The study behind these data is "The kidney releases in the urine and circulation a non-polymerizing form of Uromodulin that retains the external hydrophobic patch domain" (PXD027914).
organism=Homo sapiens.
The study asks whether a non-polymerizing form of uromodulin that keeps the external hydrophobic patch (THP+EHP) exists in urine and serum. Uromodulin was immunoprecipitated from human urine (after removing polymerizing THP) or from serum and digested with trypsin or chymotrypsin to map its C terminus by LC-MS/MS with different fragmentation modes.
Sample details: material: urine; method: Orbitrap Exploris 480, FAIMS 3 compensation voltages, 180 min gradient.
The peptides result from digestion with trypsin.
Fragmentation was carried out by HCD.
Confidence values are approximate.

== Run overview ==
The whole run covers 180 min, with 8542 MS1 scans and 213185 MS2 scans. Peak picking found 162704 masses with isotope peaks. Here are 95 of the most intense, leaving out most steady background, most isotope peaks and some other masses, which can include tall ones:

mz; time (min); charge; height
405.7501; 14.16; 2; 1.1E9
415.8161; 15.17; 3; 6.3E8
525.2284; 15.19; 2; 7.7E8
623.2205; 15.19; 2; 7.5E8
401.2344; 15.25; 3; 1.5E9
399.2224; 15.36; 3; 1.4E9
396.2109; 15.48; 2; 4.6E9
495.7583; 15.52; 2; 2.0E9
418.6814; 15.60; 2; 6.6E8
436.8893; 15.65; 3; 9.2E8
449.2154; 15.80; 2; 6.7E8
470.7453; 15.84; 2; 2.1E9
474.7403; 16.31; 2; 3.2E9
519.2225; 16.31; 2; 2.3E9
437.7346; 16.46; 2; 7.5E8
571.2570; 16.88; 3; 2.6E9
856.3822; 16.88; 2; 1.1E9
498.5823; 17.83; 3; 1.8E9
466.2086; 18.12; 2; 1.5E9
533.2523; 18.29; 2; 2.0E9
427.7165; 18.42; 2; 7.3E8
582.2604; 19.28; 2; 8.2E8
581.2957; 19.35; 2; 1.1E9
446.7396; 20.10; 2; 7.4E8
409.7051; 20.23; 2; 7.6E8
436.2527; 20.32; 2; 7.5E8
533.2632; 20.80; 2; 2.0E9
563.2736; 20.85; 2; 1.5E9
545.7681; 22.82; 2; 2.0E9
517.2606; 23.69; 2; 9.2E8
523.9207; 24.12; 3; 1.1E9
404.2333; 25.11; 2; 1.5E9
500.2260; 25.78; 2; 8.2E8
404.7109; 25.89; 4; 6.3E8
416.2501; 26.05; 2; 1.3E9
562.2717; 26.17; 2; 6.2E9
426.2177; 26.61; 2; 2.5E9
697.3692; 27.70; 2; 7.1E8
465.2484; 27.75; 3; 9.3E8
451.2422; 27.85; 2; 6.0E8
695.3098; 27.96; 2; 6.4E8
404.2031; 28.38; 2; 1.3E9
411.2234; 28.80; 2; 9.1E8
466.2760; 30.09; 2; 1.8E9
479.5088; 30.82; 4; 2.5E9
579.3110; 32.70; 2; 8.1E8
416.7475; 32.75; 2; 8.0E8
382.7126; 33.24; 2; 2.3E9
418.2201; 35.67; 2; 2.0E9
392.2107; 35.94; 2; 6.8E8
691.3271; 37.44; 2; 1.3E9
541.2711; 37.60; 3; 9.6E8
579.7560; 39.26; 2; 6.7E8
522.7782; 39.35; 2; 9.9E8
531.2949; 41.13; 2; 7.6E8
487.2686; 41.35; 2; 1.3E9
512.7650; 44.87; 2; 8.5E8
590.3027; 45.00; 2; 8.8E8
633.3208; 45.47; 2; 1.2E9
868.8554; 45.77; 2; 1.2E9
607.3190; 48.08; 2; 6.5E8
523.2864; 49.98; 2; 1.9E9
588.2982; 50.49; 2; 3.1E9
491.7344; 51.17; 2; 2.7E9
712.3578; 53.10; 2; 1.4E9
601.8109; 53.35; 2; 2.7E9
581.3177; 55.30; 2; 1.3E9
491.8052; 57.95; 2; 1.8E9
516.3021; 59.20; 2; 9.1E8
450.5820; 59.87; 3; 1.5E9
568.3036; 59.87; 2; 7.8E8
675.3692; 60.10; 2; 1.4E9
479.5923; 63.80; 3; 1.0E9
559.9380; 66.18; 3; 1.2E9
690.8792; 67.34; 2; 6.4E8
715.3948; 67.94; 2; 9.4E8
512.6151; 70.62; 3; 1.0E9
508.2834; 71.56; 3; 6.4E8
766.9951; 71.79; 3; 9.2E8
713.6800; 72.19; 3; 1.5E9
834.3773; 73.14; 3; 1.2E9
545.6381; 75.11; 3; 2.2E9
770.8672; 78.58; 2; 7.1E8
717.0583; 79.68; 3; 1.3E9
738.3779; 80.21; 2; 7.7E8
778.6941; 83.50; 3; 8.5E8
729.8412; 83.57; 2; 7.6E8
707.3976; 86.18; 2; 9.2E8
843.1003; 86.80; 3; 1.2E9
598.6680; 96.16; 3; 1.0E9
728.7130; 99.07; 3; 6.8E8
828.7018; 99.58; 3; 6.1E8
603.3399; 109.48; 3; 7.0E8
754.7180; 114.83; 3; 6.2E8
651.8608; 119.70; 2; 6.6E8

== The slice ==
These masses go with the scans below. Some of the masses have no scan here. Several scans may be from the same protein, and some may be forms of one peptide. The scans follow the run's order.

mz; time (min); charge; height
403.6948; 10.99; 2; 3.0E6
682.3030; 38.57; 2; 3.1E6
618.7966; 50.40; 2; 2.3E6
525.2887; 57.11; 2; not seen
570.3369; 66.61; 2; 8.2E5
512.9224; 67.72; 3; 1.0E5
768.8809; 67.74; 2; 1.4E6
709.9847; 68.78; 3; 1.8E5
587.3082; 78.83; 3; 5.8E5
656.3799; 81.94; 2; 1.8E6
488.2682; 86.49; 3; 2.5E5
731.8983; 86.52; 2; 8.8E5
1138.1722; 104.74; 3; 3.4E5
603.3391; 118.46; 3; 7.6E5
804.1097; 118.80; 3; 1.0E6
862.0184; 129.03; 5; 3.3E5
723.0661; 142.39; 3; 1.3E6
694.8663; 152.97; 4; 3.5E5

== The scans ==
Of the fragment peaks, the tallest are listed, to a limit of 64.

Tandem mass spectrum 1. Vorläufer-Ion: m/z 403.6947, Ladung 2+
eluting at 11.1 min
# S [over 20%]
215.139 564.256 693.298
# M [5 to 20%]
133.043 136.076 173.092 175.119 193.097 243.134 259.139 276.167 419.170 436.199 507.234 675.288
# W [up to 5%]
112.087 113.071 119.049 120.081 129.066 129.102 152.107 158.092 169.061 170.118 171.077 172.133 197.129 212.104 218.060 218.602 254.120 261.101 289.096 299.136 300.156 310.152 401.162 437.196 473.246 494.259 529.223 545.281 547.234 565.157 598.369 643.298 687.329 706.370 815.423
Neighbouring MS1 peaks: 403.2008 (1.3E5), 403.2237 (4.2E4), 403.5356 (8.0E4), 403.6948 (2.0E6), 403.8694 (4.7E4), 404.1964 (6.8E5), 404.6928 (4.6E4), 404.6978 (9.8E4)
Sequence: LEGAC[Carbamidomethyl]TR
Match confidence: 99%
What each peak is: 175.12 = y1 | 276.17 = y2 | 436.20 = y3 | 507.23 = y4 | 254.12 = y4(2+) | 564.26 = y5 | 693.30 = y6 | 243.13 = b2 | 300.16 = b3 | 158.09 = y1-17 | 259.14 = y2-17 | 419.17 = y3-17 | 547.23 = y5-17 | 675.29 = y6-18 | 215.14 = a2 | 129.07 = int GA | 289.10 = int GAC[Carbamidomethyl] | 112.09 = immonium R-17 | 133.04 = immonium C(cam)

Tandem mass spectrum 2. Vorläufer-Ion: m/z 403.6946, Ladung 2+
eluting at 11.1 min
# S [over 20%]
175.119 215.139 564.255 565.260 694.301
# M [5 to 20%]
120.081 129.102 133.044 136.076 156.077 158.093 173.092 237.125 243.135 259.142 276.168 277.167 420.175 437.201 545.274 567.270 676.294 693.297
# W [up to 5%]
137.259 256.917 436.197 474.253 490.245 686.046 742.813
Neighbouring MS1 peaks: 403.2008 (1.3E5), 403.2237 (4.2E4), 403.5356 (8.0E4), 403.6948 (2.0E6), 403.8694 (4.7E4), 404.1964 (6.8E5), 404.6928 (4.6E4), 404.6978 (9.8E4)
The same precursor as scan 1 and at about the same time. Shared peaks include that scan's b2, y1, y2, y3, y5 and y6.
Sequence: LEGAC[Carbamidomethyl]TR
Match confidence: 98%
What each peak is: 175.12 = y1 | 276.17 = y2 | 436.20 = y3 | 564.26 = y5 | 693.30 = y6 | 243.14 = b2 | 158.09 = y1-17 | 259.14 = y2-17 | 215.14 = a2 | 133.04 = immonium C(cam)

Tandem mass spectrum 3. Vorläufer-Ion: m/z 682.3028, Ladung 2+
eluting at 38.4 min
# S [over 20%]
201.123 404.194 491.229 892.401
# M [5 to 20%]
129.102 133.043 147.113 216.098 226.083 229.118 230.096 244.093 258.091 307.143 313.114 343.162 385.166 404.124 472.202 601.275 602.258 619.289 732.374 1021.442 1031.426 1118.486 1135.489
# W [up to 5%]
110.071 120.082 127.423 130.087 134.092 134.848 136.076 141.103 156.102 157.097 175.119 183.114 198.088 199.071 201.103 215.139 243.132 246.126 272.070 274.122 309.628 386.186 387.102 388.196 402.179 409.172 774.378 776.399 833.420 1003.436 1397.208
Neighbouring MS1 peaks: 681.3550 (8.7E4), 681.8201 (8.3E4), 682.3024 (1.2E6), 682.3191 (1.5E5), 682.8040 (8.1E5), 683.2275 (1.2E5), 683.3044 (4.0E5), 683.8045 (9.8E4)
Sequence: DINEC[Carbamidomethyl]LQSPC[Carbamidomethyl]K
Match confidence: 99%
What each peak is: 147.11 = y1 | 307.14 = y2 | 404.19 = y3 | 491.23 = y4 | 619.29 = y5 | 732.37 = y6 | 892.40 = y7 | 1021.44 = y8 | 1135.49 = y9 | 229.12 = b2 | 343.16 = b3 | 472.20 = b4 | 129.10 = y1-18 | 130.09 = y1-17 | 386.19 = y3-18 | 601.28 = y5-18 | 602.26 = y5-17 | 1003.44 = y8-18 | 201.12 = a2 | 198.09 = int QS-18 | 216.10 = int QS | 226.08 = int NE-18 | 230.10 = int PC[Carbamidomethyl]-28 | 244.09 = int NE | 246.13 = int C[Carbamidomethyl]L-28 | 258.09 = int PC[Carbamidomethyl] | 274.12 = int C[Carbamidomethyl]L | 402.18 = int C[Carbamidomethyl]LQ | 404.12 = int NEC[Carbamidomethyl] | 133.04 = immonium C(cam)

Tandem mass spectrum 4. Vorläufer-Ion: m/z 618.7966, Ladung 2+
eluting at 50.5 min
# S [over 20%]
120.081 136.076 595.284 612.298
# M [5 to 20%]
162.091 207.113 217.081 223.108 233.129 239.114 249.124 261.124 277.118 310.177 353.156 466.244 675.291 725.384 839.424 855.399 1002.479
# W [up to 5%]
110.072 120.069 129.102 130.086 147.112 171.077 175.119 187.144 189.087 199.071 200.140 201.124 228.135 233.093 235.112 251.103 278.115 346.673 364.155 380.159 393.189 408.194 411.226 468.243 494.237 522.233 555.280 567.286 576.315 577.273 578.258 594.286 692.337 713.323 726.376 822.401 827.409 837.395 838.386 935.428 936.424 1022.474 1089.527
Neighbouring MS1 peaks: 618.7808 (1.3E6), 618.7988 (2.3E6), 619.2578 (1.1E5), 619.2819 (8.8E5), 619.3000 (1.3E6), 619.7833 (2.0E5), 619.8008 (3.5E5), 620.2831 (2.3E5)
Sequence: FSYNLGSGTYK
Match confidence: 99%
What each peak is: 147.11 = y1 | 310.18 = y2 | 411.23 = y3 | 468.24 = y4 | 555.28 = y5 | 612.30 = y6 | 725.38 = y7 | 839.42 = y8 | 1002.48 = y9 | 1089.53 = y10 | 235.11 = b2 | 129.10 = y1-18 | 130.09 = y1-17 | 594.29 = y6-18 | 595.28 = y6-17 | 822.40 = y8-17 | 380.16 = b3-18 | 207.11 = a2 | 200.14 = int NL-28 | 223.11 = int SY-28 | 228.14 = int NL | 233.09 = int SY-18 | 251.10 = int SY | 278.12 = int YN | 120.08 = immonium F | 136.08 = immonium Y

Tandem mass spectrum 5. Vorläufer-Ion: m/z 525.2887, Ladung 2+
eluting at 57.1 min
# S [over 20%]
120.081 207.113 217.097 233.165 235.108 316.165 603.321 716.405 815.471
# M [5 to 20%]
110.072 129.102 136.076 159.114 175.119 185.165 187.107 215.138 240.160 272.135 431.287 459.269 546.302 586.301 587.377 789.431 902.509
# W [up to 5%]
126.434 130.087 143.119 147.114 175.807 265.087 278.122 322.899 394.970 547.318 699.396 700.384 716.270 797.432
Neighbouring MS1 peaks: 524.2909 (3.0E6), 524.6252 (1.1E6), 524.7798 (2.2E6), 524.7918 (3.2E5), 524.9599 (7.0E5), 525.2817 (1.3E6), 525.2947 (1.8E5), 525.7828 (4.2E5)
Sequence: FSVLGSGLNR
Match confidence: 99%
What each peak is: 175.12 = y1 | 459.27 = y4 | 546.30 = y5 | 603.32 = y6 | 716.41 = y7 | 815.47 = y8 | 902.51 = y9 | 235.11 = b2 | 272.14 = y2-17 | 586.30 = y6-17 | 217.10 = b2-18 | 316.17 = b3-18 | 207.11 = a2 | 159.11 = int SV-28 | 187.11 = int SV | 120.08 = immonium F

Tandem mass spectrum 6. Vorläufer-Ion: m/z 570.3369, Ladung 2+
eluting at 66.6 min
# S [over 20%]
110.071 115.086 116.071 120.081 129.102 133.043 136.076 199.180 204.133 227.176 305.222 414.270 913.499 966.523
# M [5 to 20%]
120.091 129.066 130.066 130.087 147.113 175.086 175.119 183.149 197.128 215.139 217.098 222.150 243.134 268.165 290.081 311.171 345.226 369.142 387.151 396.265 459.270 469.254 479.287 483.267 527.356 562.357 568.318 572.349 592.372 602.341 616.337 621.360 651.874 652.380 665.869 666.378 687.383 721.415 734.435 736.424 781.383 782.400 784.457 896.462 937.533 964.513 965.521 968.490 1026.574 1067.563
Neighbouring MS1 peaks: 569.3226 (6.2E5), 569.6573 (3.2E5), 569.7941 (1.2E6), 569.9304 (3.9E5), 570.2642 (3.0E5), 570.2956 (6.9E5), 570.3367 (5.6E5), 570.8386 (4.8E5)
Sequence: LLEEQLPLGK
Match confidence: 99%
What each peak is: 147.11 = y1 | 204.13 = y2 | 414.27 = y4 | 527.36 = y5 | 784.46 = y7 | 913.50 = y8 | 1026.57 = y9 | 227.18 = b2 | 129.10 = y1-18 | 130.09 = y1-17 | 199.18 = a2 | 268.17 = int PLG | 369.14 = int EEQ-18 | 387.15 = int EEQ

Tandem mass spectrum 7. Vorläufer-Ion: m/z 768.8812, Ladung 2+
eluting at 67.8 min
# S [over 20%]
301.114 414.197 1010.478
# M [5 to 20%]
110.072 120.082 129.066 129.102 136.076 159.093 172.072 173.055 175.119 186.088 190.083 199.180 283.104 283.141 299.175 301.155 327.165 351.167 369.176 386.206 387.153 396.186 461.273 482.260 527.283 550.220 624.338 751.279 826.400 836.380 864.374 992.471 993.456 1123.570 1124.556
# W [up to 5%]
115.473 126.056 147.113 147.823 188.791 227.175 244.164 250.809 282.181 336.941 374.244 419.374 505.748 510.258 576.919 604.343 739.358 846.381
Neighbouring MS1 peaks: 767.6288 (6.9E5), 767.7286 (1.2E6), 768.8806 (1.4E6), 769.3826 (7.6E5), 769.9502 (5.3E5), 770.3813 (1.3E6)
Sequence: DGQLLPSSN[Deamidated]YSNIK
Match confidence: 99%
What each peak is: 147.11 = y1 | 374.24 = y3 | 461.27 = y4 | 739.36 = y6 | 826.40 = y7 | 1010.48 = y9 | 505.75 = y9(2+) | 1123.57 = y10 | 173.06 = b2 | 301.11 = b3 | 414.20 = b4 | 527.28 = b5 | 624.34 = b6 | 129.10 = y1-18 | 992.47 = y9-18 | 993.46 = y9-17 | 283.10 = b3-18 | 396.19 = b4-18 | 510.26 = b5-17 | 386.21 = a4 | 186.09 = int GQ | 199.18 = int LL-28 | 227.18 = int LL | 299.18 = int GQL | 387.15 = int PSSN[Deamidated] | 550.22 = int PSSN[Deamidated]Y | 136.08 = immonium Y

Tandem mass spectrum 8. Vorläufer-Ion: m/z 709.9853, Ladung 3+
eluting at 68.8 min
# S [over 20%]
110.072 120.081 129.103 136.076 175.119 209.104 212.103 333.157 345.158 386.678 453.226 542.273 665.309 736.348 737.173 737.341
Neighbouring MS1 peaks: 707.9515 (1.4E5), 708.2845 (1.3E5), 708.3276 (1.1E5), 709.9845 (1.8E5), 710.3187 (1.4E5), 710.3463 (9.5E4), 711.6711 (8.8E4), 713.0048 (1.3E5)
Sequence: HAVSFM[Oxidation]TC[Carbamidomethyl]TQNVAPDMFR
Match confidence: 90%
What each peak is: 175.12 = y1 | 453.23 = y3 | 665.31 = y5 | 333.16 = y5(2+) | 736.35 = y6 | 209.10 = b2 | 542.27 = b5 | 345.16 = b6(2+) | 386.68 = b7-18(2+) | 110.07 = immonium H | 120.08 = immonium F

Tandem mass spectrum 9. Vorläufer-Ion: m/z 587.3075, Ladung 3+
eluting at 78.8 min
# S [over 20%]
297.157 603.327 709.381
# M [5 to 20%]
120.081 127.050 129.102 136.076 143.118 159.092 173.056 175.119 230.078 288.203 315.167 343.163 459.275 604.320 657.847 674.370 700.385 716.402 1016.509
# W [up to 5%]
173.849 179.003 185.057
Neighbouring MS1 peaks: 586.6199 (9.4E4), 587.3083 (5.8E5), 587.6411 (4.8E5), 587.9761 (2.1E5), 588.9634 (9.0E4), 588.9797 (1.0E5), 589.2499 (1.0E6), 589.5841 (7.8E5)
Compared with scan 5, the neutral mass is about 710.34 Da heavier. Shared peaks include scan 5's y1, y4, y6 and y7.
Sequence: GDGIPDRFSVLGSGLNR
Match confidence: 90%
What each peak is: 175.12 = y1 | 459.28 = y4 | 603.33 = y6 | 716.40 = y7 | 709.38 = y13(2+) | 173.06 = b2 | 230.08 = b3 | 343.16 = b4 | 700.39 = y13-18(2+) | 315.17 = a4 | 120.08 = immonium F

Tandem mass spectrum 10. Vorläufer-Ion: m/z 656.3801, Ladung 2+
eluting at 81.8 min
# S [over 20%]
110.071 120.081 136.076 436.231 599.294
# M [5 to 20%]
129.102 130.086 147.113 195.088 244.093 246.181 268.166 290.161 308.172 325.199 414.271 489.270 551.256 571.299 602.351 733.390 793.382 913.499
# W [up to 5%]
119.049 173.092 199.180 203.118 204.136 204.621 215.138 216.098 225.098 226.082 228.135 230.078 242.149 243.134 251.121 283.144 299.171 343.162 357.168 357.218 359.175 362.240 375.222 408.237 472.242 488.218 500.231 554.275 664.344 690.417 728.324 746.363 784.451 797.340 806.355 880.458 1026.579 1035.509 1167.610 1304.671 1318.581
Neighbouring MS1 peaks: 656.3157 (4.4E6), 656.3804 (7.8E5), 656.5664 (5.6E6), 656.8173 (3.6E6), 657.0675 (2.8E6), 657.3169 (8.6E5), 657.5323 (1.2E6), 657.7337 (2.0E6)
Relative to scan 6, this peptide measures about 172.09 Da heavier. Recurring here: scan 6's y1, y2, y4, y7, y8 and y9.
Sequence: ATLLEEQLPLGK
Match confidence: 90%
What each peak is: 147.11 = y1 | 204.14 = y2 | 414.27 = y4 | 784.45 = y7 | 913.50 = y8 | 1026.58 = y9 | 173.09 = b2 | 129.10 = y1-18 | 130.09 = y1-17 | 268.17 = b3-18
Probably mixed in: HGVQELEIELQSQLSKK, charge 3, m/z 656.02; its peaks: 195.09 = b2 | 362.24 = y3 | 551.26 = b5 | 664.34 = b6 | 690.42 = y6 | 793.38 = b7 | 1035.51 = b9

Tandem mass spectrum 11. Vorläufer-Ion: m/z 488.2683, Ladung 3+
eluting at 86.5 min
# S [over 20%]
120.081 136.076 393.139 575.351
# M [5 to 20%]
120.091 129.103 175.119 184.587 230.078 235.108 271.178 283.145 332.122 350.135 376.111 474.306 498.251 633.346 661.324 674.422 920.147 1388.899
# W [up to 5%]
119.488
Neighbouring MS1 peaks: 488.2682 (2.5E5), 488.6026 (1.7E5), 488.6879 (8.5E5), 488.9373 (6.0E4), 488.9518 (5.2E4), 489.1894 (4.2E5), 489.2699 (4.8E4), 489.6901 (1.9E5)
Sequence: TPEGLYQVTSVLR
Match confidence: 99%
What each peak is: 175.12 = y1 | 474.31 = y4 | 575.35 = y5 | 674.42 = y6 | 498.25 = b5 | 661.32 = b6 | 271.18 = y2-17 | 136.08 = immonium Y

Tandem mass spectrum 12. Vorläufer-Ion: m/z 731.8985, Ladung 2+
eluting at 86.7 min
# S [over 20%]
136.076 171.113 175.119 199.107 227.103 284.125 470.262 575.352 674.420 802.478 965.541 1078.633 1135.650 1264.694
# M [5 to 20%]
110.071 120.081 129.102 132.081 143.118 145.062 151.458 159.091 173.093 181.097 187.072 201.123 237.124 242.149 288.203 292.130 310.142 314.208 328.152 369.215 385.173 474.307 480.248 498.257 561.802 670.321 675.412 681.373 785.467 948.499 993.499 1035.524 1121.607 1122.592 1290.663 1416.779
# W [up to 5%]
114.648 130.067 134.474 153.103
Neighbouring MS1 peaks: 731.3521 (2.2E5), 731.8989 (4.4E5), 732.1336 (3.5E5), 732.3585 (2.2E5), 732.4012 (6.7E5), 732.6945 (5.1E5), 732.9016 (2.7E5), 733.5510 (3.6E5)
The same neutral mass as scan 11, in a different charge state and at about the same time. Shared peaks include scan 11's b5, y1, y4, y5 and y6.
Sequence: TPEGLYQVTSVLR
Match confidence: 99%
What each peak is: 175.12 = y1 | 288.20 = y2 | 474.31 = y4 | 575.35 = y5 | 674.42 = y6 | 802.48 = y7 | 965.54 = y8 | 1078.63 = y9 | 1135.65 = y10 | 1264.69 = y11 | 681.37 = y12(2+) | 199.11 = b2 | 328.15 = b3 | 385.17 = b4 | 498.26 = b5 | 181.10 = b2-18 | 310.14 = b3-18 | 480.25 = b5-18 | 171.11 = a2 | 470.26 = a5 | 187.07 = int EG | 201.12 = int VT | 227.10 = int PE | 284.13 = int PEG | 292.13 = int YQ | 136.08 = immonium Y

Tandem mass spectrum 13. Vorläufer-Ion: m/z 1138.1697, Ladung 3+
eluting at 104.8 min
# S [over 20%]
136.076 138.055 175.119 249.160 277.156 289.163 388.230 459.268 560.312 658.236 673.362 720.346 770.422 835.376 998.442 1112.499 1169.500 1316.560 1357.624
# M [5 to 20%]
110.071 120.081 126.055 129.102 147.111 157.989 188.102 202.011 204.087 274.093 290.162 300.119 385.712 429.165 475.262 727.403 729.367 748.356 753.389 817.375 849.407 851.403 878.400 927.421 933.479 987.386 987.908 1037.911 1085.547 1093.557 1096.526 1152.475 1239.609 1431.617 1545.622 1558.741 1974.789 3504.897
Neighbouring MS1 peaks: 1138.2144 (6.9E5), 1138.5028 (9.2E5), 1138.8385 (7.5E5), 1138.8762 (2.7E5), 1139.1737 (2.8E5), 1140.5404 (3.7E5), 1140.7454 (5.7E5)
Sequence: IYNTPSASYLEVTPDSENDFGNYN[Deamidated]C[Carbamidomethyl]TAVNR
Match confidence: 99%
What each peak is: 175.12 = y1 | 289.16 = y2 | 388.23 = y3 | 459.27 = y4 | 560.31 = y5 | 720.35 = y6 | 835.38 = y7 | 998.44 = y8 | 1112.50 = y9 | 1169.50 = y10 | 1316.56 = y11 | 1431.62 = y12 | 1545.62 = y13 | 987.39 = y17(2+) | 1037.91 = y18(2+) | 277.16 = b2 | 1239.61 = b11 | 1152.48 = y10-17 | 729.37 = b7-18 | 817.38 = b8-17 | 249.16 = a2 | 300.12 = int PDS | 429.17 = int PDSE | 658.24 = int PDSEND | 120.08 = immonium F | 136.08 = immonium Y

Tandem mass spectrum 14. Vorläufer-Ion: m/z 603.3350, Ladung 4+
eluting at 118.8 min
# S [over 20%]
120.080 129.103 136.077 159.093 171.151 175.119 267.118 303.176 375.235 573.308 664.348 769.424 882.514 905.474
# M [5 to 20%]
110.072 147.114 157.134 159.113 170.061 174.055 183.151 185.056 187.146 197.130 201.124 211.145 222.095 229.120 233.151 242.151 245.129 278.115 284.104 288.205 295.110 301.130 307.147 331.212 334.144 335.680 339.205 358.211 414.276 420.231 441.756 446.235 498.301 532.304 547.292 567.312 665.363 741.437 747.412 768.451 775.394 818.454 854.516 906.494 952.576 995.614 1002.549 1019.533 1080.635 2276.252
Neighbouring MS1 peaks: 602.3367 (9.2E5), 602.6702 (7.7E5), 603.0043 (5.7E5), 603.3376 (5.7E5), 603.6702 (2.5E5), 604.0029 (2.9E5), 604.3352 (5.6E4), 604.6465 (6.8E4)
Sequence: SRESLPVIIVANEPLQPFLC[Carbamidomethyl]K
Match confidence: 99%
What each peak is: 147.11 = y1 | 307.15 = y2 | 420.23 = y3 | 664.35 = y5 | 1002.55 = y8 | 573.31 = b5 | 335.68 = b6(2+) | 769.42 = b7 | 882.51 = b8 | 441.76 = b8(2+) | 995.61 = b9 | 498.30 = b9(2+) | 129.10 = y1-18 | 775.39 = y6-17 | 222.10 = b4-17(2+) | 854.52 = a8 | 339.21 = int PLQ | 120.08 = immonium F

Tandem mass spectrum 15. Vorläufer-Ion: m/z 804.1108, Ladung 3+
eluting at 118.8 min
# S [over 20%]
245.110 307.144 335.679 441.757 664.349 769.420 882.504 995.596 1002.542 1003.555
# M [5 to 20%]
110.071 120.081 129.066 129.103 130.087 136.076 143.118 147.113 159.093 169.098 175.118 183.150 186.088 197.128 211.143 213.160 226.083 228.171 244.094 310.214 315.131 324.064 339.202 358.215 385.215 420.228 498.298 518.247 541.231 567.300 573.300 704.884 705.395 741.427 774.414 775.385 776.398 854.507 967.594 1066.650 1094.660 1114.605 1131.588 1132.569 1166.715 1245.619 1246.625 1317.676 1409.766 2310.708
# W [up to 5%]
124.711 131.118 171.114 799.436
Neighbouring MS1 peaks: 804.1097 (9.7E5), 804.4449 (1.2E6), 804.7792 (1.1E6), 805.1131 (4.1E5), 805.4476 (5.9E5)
Same neutral mass as scan 14, at another charge and at about the same time. Recurring here: that scan's b8(2+), b9, b9(2+), y1, y2, y3, y5 and y8.
Sequence: SRESLPVIIVANEPLQPFLC[Carbamidomethyl]K
Match confidence: 99%
What each peak is: 147.11 = y1 | 307.14 = y2 | 420.23 = y3 | 567.30 = y4 | 664.35 = y5 | 1002.54 = y8 | 1131.59 = y9 | 1245.62 = y10 | 573.30 = b5 | 335.68 = b6(2+) | 769.42 = b7 | 385.22 = b7(2+) | 882.50 = b8 | 441.76 = b8(2+) | 995.60 = b9 | 498.30 = b9(2+) | 1094.66 = b10 | 129.10 = y1-18 | 130.09 = y1-17 | 775.39 = y6-17 | 741.43 = a7 | 854.51 = a8 | 967.59 = a9 | 143.12 = int VA-28 | 171.11 = int VA | 183.15 = int LP-28 | 186.09 = int AN | 197.13 = int PV | 211.14 = int LP | 213.16 = int VI | 226.08 = int NE-18 | 244.09 = int NE | 310.21 = int LPV | 315.13 = int ANE | 339.20 = int PLQ | 358.22 = int PFL | 518.25 = int PFLC[Carbamidomethyl] | 120.08 = immonium F

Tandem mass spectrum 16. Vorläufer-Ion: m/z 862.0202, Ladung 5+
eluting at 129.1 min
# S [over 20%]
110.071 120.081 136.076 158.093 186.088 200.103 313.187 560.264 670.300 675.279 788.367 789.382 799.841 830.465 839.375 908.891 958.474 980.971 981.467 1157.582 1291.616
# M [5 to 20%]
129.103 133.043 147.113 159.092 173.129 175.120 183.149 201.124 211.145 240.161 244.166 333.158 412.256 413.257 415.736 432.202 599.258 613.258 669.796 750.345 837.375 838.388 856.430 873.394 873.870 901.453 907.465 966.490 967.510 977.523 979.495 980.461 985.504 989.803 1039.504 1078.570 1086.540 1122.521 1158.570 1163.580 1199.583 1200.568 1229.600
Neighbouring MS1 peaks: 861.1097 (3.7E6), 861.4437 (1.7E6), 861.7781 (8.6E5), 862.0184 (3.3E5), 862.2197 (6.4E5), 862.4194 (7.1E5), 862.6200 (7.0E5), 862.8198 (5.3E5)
Sequence: GHVESHDFVGC[Carbamidomethyl]IMEFAVNGRPLEPSQALAAQGILDQC[Carbamidomethyl]PR
Match confidence: 90%
What each peak is: 175.12 = y1 | 432.20 = y3 | 560.26 = y4 | 675.28 = y5 | 788.37 = y6 | 901.45 = y7 | 958.47 = y8 | 1086.54 = y9 | 1157.58 = y10 | 613.26 = b11(2+) | 669.80 = b12(2+) | 799.84 = b14(2+) | 908.89 = b16(2+) | 1291.62 = b23(2+) | 158.09 = y1-17 | 110.07 = immonium H | 120.08 = immonium F | 133.04 = immonium C(cam) | 670.30 = b12(2+) M+1
Probably mixed in: AQLVPLPPSTYVEFTVSGTDC[Carbamidomethyl]VAK, charge 3, m/z 860.44; its peaks: 147.11 = y1 | 200.10 = b2 | 313.19 = b3 | 412.26 = b4 | 750.35 = y7 | 837.38 = y8

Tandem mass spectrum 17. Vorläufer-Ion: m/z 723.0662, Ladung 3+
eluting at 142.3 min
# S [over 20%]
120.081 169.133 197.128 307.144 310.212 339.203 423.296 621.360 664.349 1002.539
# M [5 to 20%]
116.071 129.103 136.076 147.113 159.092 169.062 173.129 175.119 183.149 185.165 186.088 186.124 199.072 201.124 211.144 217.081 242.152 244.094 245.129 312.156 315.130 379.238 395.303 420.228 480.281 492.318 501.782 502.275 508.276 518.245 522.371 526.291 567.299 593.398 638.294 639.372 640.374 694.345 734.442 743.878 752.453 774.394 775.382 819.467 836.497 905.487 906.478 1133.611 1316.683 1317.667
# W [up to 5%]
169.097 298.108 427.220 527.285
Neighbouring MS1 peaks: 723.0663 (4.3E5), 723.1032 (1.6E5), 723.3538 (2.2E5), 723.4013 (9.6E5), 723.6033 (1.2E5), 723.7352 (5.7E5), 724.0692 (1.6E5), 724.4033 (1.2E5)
Against scan 15, this peptide measures about 243.13 Da lighter. The peaks in common include scan 15's y1, y2, y3, y4, y5 and y8. Moved by the same mass: scan 15's b7 to 526.29 (b5 here), b8 to 639.37 (b6 here), b9 to 752.45 (b7 here).
Sequence: ESLPVIIVANEPLQPFLC[Carbamidomethyl]K
Match confidence: 99%
What each peak is: 147.11 = y1 | 307.14 = y2 | 420.23 = y3 | 567.30 = y4 | 664.35 = y5 | 905.49 = y7 | 1002.54 = y8 | 501.78 = y8(2+) | 1316.68 = y11 | 217.08 = b2 | 427.22 = b4 | 526.29 = b5 | 639.37 = b6 | 752.45 = b7 | 129.10 = y1-18 | 775.38 = y6-17 | 199.07 = b2-18 | 312.16 = b3-18 | 508.28 = b5-18 | 621.36 = b6-18 | 734.44 = b7-18 | 169.13 = int PV-28 | 173.13 = int SL-28 | 183.15 = int LP-28 | 186.09 = int AN | 197.13 = int PV | 201.12 = int SL | 211.14 = int LP | 242.15 = int LQ | 244.09 = int NE | 245.13 = int PF | 310.21 = int LPV | 315.13 = int ANE | 339.20 = int PLQ | 423.30 = int LPVI | 518.25 = int PFLC[Carbamidomethyl] | 593.40 = int PVIIVA | 120.08 = immonium F

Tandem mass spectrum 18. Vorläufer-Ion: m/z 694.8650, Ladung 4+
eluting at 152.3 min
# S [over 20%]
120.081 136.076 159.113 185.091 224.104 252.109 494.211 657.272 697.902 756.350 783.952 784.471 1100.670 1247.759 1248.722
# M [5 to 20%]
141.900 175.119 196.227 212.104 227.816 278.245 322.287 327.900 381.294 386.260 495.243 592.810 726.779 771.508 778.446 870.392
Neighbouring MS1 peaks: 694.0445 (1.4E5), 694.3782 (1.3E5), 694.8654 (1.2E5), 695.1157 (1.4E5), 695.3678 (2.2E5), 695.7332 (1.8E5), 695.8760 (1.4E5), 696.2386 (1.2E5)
Sequence: NHNQYVNPSGVATFFESIKEILLR
Match confidence: 90%
What each peak is: 175.12 = y1 | 771.51 = y6 | 386.26 = y6(2+) | 1100.67 = y9 | 1247.76 = y10 | 697.90 = y11(2+) | 783.95 = y13(2+) | 252.11 = b2 | 494.21 = b4 | 657.27 = b5 | 756.35 = b6 | 870.39 = b7 | 185.09 = int PS | 212.10 = int NP | 120.08 = immonium F | 136.08 = immonium Y

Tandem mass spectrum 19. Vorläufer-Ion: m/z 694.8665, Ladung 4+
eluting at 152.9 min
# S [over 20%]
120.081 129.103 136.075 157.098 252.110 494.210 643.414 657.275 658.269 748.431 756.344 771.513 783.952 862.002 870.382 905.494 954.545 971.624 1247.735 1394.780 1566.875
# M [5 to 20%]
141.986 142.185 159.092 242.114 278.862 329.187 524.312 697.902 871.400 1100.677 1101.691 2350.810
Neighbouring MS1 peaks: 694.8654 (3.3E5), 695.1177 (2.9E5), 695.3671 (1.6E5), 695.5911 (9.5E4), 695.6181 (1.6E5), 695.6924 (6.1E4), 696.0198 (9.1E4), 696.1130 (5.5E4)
The same precursor as scan 18. The peaks in common include scan 18's b5, b6, b7, y6, y9, y10, y11(2+) and y13(2+).
Sequence: NHNQYVNPSGVATFFESIKEILLR
Match confidence: 99%
What each peak is: 643.41 = y5 | 771.51 = y6 | 971.62 = y8 | 1100.68 = y9 | 1247.74 = y10 | 1394.78 = y11 | 697.90 = y11(2+) | 748.43 = y12(2+) | 1566.88 = y13 | 783.95 = y13(2+) | 862.00 = y15(2+) | 905.49 = y16(2+) | 252.11 = b2 | 494.21 = b4 | 657.28 = b5 | 756.34 = b6 | 870.38 = b7 | 129.10 = int GV-28 | 157.10 = int GV | 242.11 = int PSG | 120.08 = immonium F | 136.08 = immonium Y

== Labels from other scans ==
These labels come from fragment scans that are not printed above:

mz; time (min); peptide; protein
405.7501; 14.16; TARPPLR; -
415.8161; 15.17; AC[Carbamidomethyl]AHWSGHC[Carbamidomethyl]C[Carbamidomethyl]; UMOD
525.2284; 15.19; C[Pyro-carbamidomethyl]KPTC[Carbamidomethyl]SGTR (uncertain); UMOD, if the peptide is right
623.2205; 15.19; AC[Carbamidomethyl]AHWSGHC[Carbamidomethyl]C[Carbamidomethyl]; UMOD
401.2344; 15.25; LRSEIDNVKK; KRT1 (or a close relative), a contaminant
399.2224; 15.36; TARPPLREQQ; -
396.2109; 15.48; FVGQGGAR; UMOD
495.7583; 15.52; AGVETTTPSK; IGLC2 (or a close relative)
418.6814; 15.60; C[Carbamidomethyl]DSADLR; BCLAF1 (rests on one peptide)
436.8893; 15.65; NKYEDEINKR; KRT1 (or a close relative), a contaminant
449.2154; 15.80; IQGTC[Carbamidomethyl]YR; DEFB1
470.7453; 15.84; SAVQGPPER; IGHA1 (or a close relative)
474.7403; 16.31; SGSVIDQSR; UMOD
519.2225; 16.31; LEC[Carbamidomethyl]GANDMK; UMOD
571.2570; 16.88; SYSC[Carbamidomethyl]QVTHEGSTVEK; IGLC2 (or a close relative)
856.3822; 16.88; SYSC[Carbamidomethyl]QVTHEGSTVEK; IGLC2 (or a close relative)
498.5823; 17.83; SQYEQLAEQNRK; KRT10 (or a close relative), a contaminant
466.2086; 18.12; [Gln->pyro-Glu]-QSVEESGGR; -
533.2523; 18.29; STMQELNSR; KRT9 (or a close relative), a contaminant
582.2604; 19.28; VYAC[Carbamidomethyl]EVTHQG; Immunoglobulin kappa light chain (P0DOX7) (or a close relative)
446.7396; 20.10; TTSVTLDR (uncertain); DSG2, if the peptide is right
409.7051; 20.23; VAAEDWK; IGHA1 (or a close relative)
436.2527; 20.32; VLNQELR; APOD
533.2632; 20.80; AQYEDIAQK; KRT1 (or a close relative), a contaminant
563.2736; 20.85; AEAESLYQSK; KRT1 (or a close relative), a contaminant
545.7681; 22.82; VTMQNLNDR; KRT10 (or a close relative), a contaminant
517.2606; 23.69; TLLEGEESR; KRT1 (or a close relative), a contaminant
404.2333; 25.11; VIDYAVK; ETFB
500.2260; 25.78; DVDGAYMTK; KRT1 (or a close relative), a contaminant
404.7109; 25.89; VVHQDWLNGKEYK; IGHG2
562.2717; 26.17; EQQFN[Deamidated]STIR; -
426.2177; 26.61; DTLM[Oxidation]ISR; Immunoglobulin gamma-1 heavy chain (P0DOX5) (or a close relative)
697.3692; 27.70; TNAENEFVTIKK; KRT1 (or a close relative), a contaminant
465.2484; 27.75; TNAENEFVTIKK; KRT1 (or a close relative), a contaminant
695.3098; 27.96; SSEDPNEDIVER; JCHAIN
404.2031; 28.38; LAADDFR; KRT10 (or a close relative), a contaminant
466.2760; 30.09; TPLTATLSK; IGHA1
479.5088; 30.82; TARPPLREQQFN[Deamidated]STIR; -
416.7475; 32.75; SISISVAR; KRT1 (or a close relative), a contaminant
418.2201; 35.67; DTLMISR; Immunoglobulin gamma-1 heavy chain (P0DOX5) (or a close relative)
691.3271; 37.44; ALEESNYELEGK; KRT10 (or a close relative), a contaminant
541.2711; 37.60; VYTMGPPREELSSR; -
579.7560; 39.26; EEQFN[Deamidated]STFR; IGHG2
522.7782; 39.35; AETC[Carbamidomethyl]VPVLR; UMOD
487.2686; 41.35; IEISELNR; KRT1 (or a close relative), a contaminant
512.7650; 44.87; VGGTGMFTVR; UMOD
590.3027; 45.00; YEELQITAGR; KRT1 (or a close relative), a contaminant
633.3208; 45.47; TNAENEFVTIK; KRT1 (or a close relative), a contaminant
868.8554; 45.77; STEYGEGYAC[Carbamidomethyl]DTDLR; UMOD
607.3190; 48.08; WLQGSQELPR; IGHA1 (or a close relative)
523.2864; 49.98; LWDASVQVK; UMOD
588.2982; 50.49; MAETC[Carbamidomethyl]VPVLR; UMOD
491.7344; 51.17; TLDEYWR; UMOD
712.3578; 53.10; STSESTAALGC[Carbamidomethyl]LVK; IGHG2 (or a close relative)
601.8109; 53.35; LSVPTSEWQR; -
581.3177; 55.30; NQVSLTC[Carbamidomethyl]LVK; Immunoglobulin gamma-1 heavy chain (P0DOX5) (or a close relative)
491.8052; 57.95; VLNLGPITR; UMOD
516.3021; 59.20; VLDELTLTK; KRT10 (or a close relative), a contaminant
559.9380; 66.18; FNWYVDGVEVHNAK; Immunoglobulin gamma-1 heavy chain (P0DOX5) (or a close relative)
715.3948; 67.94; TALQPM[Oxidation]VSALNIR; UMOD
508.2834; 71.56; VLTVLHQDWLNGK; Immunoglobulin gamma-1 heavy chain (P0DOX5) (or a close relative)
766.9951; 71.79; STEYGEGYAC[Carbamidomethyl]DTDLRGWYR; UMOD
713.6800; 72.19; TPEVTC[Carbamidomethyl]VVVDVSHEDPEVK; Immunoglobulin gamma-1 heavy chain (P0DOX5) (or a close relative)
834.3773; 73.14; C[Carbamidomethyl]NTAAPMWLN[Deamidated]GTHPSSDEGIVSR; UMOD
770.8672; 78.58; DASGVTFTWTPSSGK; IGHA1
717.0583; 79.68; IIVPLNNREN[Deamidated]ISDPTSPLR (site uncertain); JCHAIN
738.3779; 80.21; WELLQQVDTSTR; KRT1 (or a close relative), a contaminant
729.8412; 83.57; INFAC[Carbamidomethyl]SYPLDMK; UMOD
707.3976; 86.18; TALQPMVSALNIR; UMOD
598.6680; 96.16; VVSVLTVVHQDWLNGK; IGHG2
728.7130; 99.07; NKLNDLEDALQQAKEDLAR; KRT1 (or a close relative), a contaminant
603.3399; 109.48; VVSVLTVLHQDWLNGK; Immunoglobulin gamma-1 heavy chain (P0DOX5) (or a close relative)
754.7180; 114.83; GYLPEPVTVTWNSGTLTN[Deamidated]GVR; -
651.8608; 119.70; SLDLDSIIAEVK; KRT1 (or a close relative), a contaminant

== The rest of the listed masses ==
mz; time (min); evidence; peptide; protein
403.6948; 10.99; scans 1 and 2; LEGAC[Carbamidomethyl]TR; FAT4
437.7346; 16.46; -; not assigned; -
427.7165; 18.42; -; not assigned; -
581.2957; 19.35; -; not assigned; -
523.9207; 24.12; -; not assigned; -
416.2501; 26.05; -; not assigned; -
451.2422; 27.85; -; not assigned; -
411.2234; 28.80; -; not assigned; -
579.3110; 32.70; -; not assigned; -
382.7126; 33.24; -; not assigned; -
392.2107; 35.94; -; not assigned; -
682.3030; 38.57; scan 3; DINEC[Carbamidomethyl]LQSPC[Carbamidomethyl]K; FAT4
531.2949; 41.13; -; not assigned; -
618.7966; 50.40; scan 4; FSYNLGSGTYK; FAT4
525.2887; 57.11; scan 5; FSVLGSGLNR; IGLV9-49
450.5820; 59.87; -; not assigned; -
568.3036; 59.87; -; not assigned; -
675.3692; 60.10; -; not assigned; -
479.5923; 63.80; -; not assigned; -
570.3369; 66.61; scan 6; LLEEQLPLGK; PDCD1LG2
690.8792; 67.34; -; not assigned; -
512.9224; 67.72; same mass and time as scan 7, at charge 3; DGQLLPSSN[Deamidated]YSNIK; NCAM1
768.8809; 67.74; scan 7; DGQLLPSSN[Deamidated]YSNIK; NCAM1
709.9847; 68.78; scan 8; HAVSFM[Oxidation]TC[Carbamidomethyl]TQNVAPDMFR; PAM
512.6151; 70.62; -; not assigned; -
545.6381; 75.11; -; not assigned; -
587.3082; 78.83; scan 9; GDGIPDRFSVLGSGLNR; IGLV9-49
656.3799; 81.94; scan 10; ATLLEEQLPLGK; PDCD1LG2
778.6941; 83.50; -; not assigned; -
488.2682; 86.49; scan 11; TPEGLYQVTSVLR; PDCD1LG2
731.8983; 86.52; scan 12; TPEGLYQVTSVLR; PDCD1LG2
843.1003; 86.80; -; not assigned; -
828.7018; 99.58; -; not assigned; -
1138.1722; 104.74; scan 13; IYNTPSASYLEVTPDSENDFGNYN[Deamidated]C[Carbamidomethyl]TAVNR; NCAM1
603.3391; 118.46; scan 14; SRESLPVIIVANEPLQPFLC[Carbamidomethyl]K; FAT4
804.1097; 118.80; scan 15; SRESLPVIIVANEPLQPFLC[Carbamidomethyl]K; FAT4
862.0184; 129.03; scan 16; GHVESHDFVGC[Carbamidomethyl]IMEFAVNGRPLEPSQALAAQGILDQC[Carbamidomethyl]PR; FAT4
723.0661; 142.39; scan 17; ESLPVIIVANEPLQPFLC[Carbamidomethyl]K; FAT4
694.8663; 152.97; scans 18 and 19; NHNQYVNPSGVATFFESIKEILLR; FAT4

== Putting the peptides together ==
- Scans 1, 2, 3, 4, 14, 15, 16, 17, 18 and 19: 7 peptides of Protocadherin Fat 4 (FAT4, Q6V0I7). These scans cover residues 3769-3792, 3829-3849, 3900-3910, 4037-4047 and 4123-4168 of its 4981 residues.
- Scans 5 and 9: 2 peptides of Immunoglobulin lambda variable 9-49 (IGLV9-49, A0A0B4J1Y8). These scans cover residues 79-95 of its 123 residues.
- Scans 6, 10, 11 and 12: 3 peptides of Programmed cell death 1 ligand 2 (PDCD1LG2, Q9BQ51). These scans cover residues 73-84 and 169-181 of its 273 residues.
- Scans 7 and 13: 2 peptides of Neural cell adhesion molecule 1 (NCAM1, P13591). These scans cover residues 451-494 of its 858 residues.